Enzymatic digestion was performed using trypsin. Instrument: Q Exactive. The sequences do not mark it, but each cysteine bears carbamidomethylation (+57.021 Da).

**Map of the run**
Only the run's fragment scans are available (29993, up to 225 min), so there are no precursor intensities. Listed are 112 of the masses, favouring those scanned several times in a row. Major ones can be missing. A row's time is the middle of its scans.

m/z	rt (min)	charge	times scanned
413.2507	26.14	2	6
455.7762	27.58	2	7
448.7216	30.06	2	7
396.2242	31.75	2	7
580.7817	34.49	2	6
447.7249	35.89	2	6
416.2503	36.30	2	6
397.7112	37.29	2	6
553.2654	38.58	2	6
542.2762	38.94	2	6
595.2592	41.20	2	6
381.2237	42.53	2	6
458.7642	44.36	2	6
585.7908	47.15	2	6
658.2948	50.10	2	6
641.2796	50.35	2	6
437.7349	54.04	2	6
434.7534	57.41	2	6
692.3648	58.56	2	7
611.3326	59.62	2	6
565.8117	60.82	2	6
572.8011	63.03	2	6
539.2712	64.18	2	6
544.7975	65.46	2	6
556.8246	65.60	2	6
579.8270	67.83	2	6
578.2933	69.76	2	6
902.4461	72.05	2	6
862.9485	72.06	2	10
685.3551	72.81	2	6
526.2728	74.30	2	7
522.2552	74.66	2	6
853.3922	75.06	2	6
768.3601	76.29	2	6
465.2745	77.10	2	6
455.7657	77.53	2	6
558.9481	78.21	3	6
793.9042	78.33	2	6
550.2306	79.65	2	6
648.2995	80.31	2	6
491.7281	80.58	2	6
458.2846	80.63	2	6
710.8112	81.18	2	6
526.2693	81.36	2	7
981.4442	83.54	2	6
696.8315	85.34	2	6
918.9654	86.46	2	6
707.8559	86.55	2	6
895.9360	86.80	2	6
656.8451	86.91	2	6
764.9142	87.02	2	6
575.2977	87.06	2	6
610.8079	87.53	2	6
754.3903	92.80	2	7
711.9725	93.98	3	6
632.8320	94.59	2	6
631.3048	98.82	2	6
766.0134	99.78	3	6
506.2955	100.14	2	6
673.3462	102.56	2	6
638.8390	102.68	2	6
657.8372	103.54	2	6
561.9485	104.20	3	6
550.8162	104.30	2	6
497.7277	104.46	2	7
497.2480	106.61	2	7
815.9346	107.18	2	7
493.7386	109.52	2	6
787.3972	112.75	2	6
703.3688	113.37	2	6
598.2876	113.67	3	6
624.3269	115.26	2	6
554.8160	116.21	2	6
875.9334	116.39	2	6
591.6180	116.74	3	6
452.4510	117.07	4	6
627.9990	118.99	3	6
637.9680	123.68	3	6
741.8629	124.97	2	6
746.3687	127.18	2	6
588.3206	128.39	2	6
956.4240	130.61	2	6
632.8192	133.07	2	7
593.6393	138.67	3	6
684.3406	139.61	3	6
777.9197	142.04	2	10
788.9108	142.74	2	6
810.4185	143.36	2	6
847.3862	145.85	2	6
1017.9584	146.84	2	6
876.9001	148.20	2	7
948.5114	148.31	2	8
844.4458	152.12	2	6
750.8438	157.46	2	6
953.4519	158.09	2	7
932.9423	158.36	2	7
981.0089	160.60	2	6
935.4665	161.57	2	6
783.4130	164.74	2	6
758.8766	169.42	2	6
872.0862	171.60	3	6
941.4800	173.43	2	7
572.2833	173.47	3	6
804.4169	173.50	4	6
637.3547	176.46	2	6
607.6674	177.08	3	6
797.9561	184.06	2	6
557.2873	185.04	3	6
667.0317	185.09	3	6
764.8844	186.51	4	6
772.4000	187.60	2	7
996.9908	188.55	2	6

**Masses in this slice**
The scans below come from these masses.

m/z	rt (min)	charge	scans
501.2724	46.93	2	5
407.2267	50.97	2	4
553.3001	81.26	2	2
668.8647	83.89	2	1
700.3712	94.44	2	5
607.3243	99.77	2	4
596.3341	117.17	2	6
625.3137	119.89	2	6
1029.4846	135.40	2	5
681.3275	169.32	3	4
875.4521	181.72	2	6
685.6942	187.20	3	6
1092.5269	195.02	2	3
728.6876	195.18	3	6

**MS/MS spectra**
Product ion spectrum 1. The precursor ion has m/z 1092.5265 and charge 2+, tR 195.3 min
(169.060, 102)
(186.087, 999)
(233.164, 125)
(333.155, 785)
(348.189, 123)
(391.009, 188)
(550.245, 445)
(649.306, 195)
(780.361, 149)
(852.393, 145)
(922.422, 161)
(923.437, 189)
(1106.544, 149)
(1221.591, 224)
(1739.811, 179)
Hits:
- GQFISTSEIDALAAMVSDSNK, probability 0.90
Fragment matches: 169.06 [b2-17], 186.09 [b2], 333.16 [b3], 348.19 [y3], 550.25 [y5], 649.31 [y6], 780.36 [y7], 922.42 [y9], 1106.54 [y11], 1221.59 [y12]

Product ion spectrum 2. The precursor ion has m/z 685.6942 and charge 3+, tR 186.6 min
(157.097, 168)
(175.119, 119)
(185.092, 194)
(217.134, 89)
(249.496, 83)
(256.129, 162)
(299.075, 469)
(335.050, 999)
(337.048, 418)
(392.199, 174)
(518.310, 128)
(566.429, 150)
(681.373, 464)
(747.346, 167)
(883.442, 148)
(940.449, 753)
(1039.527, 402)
Hits:
- SPAAGKPFFLVGSDYVFPR, probability 0.90
Fragment matches: 157.10 [a2], 175.12 [y1], 185.09 [b2], 256.13 [b3], 392.20 [internal PFF], 518.31 [y4], 681.37 [y5], 883.44 [y7], 940.45 [y8], 1039.53 [y9]

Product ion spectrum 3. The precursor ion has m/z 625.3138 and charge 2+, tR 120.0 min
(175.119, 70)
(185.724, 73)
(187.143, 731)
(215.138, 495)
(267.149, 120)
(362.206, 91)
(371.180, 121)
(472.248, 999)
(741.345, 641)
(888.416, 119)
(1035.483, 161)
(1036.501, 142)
Hits:
- TIFFPGDPAER, probability 0.99
Fragment matches: 175.12 [y1], 187.14 [a2], 215.14 [b2], 362.21 [b3], 371.18 [y7(2+)], 472.25 [y4], 741.35 [y7], 888.42 [y8], 1035.48 [y9]

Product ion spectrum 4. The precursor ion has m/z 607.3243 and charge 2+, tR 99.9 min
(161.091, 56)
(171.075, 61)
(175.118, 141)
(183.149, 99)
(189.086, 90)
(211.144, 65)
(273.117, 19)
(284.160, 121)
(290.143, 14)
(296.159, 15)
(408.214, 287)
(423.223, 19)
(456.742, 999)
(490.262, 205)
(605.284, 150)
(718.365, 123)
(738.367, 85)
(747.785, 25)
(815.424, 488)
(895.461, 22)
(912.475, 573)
Hits:
- TSLPPIDSIDR, probability 0.99
Fragment matches: 161.09 [a2], 171.08 [b2-18], 175.12 [y1], 183.15 [internal LP-28], 189.09 [b2], 211.14 [internal LP], 273.12 [y2-17], 284.16 [b3-18], 290.14 [y2], 408.21 [y7(2+)], 423.22 [internal PPID], 456.74 [y8(2+)], 490.26 [y4], 605.28 [y5], 718.37 [y6], 815.42 [y7], 912.48 [y8]

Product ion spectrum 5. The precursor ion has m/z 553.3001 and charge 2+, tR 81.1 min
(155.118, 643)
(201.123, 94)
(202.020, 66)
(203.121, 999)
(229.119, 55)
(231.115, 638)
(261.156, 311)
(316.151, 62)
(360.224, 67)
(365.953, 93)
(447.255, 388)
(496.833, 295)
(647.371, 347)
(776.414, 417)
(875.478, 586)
Hits:
- VMVESISVGGK, probability 0.99
Fragment matches: 201.12 [internal SI], 203.12 [a2], 229.12 [internal VE], 231.12 [b2], 261.16 [y3], 316.15 [internal VES], 360.22 [y4], 447.26 [y5], 647.37 [y7], 776.41 [y8], 875.48 [y9]

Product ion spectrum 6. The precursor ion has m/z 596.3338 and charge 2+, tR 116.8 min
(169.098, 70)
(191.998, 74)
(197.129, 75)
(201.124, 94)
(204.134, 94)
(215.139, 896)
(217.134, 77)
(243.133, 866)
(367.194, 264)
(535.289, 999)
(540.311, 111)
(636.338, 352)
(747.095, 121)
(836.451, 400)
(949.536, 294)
Hits:
- LELSLTPAYGK, probability 0.99
Fragment matches: 169.10 [internal PA], 201.12 [internal LS], 204.13 [y2], 215.14 [a2], 243.13 [b2], 367.19 [y3], 535.29 [y5], 636.34 [y6], 836.45 [y8], 949.54 [y9]

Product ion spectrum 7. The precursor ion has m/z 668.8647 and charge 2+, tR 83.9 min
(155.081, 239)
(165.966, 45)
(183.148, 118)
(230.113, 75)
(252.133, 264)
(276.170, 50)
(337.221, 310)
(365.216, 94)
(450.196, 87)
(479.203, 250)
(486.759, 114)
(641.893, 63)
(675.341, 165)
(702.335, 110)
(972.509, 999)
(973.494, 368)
Hits:
- PGPLPTVVEQSGR, probability 0.85
- other, probability 0.15
Fragment matches: 155.08 [b2], 252.13 [b3], 337.22 [a4], 365.22 [b4], 486.76 [y9(2+)], 675.34 [y6], 972.51 [y9]

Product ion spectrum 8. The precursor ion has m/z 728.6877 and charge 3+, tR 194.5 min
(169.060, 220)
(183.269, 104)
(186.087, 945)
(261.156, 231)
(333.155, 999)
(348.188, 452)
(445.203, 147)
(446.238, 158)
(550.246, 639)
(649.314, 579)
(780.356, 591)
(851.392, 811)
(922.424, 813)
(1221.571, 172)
Same neutral mass as scan 1, at another charge. Recurring here: scan 1's b2, b3, y3, y5, y6, y7, y9 and y12.
Hits:
- GQFISTSEIDALAAMVSDSNK, probability 0.99
Fragment matches: 169.06 [b2-17], 186.09 [b2], 261.16 [y2], 333.16 [b3], 348.19 [y3], 445.20 [y4-18], 446.24 [b4], 550.25 [y5], 649.31 [y6], 780.36 [y7], 851.39 [y8], 922.42 [y9], 1221.57 [y12]

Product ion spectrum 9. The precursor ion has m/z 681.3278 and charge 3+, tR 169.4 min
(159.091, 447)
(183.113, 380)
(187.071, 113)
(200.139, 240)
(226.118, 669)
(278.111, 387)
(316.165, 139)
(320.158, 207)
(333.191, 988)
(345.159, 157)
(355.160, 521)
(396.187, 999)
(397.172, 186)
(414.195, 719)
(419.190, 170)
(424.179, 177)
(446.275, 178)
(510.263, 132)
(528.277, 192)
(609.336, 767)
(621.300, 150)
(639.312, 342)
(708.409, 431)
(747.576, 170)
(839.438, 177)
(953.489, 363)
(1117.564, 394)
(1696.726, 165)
Hits:
- QVADPQESAYNMVYLWK, probability 0.99
Fragment matches: 159.09 [Imm-W], 187.07 [internal AD], 200.14 [a2], 226.12 [internal PQ], 278.11 [internal YN], 316.17 [y2-17], 333.19 [y2], 345.16 [internal NMV], 355.16 [internal PQE], 396.19 [b4-18], 397.17 [b4-17], 414.20 [b4], 446.28 [y3], 609.34 [y4], 621.30 [b6-18], 639.31 [b6], 708.41 [y5], 839.44 [y6], 953.49 [y7]

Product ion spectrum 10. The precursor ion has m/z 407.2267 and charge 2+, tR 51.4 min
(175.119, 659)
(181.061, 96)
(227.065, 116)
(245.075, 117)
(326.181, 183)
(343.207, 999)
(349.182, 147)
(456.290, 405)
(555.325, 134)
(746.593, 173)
Hits:
- EDIIPAR, probability 0.99
Fragment matches: 175.12 [y1], 227.07 [b2-18], 245.08 [b2], 326.18 [y3-17], 343.21 [y3], 456.29 [y4]

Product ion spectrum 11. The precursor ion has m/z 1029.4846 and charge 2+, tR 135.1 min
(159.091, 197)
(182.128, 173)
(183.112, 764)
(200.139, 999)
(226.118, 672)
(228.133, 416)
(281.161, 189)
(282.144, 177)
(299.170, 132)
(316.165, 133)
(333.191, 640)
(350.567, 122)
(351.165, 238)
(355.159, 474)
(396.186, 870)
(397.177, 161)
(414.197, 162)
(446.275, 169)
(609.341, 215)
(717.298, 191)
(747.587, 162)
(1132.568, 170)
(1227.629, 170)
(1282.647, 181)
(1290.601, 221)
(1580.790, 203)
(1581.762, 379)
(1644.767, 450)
Against scan 9, the neutral mass is about 15.99 Da heavier. The peaks in common include scan 9's b4, y2, y3 and y4.
Hits:
- QVADPQESAYNM[+15.9949]VYLWK, probability 0.99
Fragment matches: 159.09 [Imm-W], 200.14 [a2], 226.12 [internal PQ], 228.13 [b2], 281.16 [b3-18], 282.14 [b3-17], 299.17 [b3], 316.17 [y2-17], 333.19 [y2], 355.16 [internal PQE], 396.19 [b4-18], 414.20 [b4], 446.28 [y3], 609.34 [y4], 1644.77 [y13]

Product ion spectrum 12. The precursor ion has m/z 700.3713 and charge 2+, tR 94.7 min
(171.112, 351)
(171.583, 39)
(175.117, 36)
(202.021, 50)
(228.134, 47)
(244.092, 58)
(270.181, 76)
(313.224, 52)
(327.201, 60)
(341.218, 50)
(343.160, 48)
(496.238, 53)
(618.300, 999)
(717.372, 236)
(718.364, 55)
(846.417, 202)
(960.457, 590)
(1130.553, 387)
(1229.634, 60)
Hits:
- VAVGINEVPSGMAR, probability 0.99
Fragment matches: 171.11 [b2], 175.12 [y1], 228.13 [internal IN], 244.09 [internal NE], 270.18 [b3], 327.20 [b4], 341.22 [internal AVGI], 343.16 [internal NEV], 618.30 [y6], 717.37 [y7], 846.42 [y8], 960.46 [y9], 1130.55 [y11], 1229.63 [y12]

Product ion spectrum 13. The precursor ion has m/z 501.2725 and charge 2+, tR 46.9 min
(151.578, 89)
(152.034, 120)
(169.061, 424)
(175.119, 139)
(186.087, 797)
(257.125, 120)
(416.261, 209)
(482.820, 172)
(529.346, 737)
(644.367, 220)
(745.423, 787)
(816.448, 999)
Hits:
- GAGAELSQLR, probability 0.90
Fragment matches: 175.12 [y1], 186.09 [b3], 257.13 [b4], 416.26 [y3], 745.42 [y6], 816.45 [y7]

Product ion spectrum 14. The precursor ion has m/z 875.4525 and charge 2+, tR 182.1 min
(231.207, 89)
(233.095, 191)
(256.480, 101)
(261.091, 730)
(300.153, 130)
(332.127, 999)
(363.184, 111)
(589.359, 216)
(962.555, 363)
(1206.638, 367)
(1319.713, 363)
Hits:
- MEAVLDEPYILLTDK, probability 0.99
Fragment matches: 233.10 [a2], 261.09 [b2], 300.15 [internal EAV], 332.13 [b3], 363.18 [y3], 589.36 [y5], 962.56 [y8], 1206.64 [y10], 1319.71 [y11]

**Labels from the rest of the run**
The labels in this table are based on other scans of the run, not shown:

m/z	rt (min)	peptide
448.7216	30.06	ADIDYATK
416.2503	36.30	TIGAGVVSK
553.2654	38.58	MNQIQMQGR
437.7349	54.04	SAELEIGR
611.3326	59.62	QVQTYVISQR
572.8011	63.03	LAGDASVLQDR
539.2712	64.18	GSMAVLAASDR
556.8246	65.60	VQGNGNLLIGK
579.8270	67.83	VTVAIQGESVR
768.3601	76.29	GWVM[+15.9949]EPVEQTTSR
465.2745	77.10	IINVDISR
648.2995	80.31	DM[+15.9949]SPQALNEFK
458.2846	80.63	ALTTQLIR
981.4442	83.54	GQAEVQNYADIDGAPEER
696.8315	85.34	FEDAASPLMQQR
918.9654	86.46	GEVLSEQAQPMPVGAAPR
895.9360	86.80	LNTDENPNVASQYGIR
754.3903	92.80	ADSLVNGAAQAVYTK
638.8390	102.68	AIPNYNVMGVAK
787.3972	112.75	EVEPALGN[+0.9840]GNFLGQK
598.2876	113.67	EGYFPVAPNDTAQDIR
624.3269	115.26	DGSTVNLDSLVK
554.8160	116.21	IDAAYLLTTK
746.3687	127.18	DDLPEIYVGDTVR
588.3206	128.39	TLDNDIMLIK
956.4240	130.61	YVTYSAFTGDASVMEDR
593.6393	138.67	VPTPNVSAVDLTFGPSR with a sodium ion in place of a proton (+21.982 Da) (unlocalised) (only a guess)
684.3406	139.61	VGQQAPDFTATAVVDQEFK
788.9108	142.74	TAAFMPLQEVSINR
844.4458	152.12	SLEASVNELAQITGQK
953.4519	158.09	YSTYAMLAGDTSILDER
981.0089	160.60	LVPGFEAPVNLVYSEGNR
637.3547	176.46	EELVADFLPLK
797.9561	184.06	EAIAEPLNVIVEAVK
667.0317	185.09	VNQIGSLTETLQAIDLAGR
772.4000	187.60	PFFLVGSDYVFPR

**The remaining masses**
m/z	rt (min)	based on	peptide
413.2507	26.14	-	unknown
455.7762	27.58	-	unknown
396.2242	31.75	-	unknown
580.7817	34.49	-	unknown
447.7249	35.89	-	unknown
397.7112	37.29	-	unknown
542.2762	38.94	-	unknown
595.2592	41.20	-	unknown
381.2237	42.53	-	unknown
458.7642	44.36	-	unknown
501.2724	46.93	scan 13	GAGAELSQLR
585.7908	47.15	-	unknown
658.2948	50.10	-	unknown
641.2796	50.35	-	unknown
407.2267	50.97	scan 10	EDIIPAR
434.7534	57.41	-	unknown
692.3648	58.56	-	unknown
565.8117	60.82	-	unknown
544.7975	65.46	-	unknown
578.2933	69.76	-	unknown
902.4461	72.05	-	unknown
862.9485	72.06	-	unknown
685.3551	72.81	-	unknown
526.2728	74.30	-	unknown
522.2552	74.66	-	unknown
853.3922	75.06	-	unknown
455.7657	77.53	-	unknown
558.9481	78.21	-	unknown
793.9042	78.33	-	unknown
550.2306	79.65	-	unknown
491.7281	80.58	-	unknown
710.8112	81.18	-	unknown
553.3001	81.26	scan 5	VMVESISVGGK
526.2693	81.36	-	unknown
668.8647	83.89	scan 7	PGPLPTVVEQSGR
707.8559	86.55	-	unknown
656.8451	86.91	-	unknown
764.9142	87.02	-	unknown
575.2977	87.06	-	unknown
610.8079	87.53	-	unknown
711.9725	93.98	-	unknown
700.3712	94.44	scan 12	VAVGINEVPSGMAR
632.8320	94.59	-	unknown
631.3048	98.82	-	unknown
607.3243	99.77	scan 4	TSLPPIDSIDR
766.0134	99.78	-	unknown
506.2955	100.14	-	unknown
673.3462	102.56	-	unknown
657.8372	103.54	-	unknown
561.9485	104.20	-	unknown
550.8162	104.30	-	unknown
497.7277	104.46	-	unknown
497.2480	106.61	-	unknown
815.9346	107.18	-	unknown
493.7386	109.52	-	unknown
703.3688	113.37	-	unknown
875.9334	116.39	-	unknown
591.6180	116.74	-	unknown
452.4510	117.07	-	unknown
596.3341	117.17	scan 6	LELSLTPAYGK
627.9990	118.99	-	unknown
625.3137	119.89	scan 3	TIFFPGDPAER
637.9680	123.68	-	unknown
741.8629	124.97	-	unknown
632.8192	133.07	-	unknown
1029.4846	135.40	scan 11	QVADPQESAYNM[+15.9949]VYLWK
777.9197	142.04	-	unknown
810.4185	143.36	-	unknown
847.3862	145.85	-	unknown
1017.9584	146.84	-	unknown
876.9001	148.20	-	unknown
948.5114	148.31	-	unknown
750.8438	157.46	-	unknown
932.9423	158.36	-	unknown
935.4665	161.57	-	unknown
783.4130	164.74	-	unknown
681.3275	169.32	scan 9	QVADPQESAYNMVYLWK
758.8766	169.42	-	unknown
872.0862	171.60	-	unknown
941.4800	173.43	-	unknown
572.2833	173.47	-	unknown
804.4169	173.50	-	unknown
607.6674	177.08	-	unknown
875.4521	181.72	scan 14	MEAVLDEPYILLTDK
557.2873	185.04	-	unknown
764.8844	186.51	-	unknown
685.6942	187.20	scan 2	SPAAGKPFFLVGSDYVFPR
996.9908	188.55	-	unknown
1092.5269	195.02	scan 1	GQFISTSEIDALAAMVSDSNK
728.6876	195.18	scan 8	GQFISTSEIDALAAMVSDSNK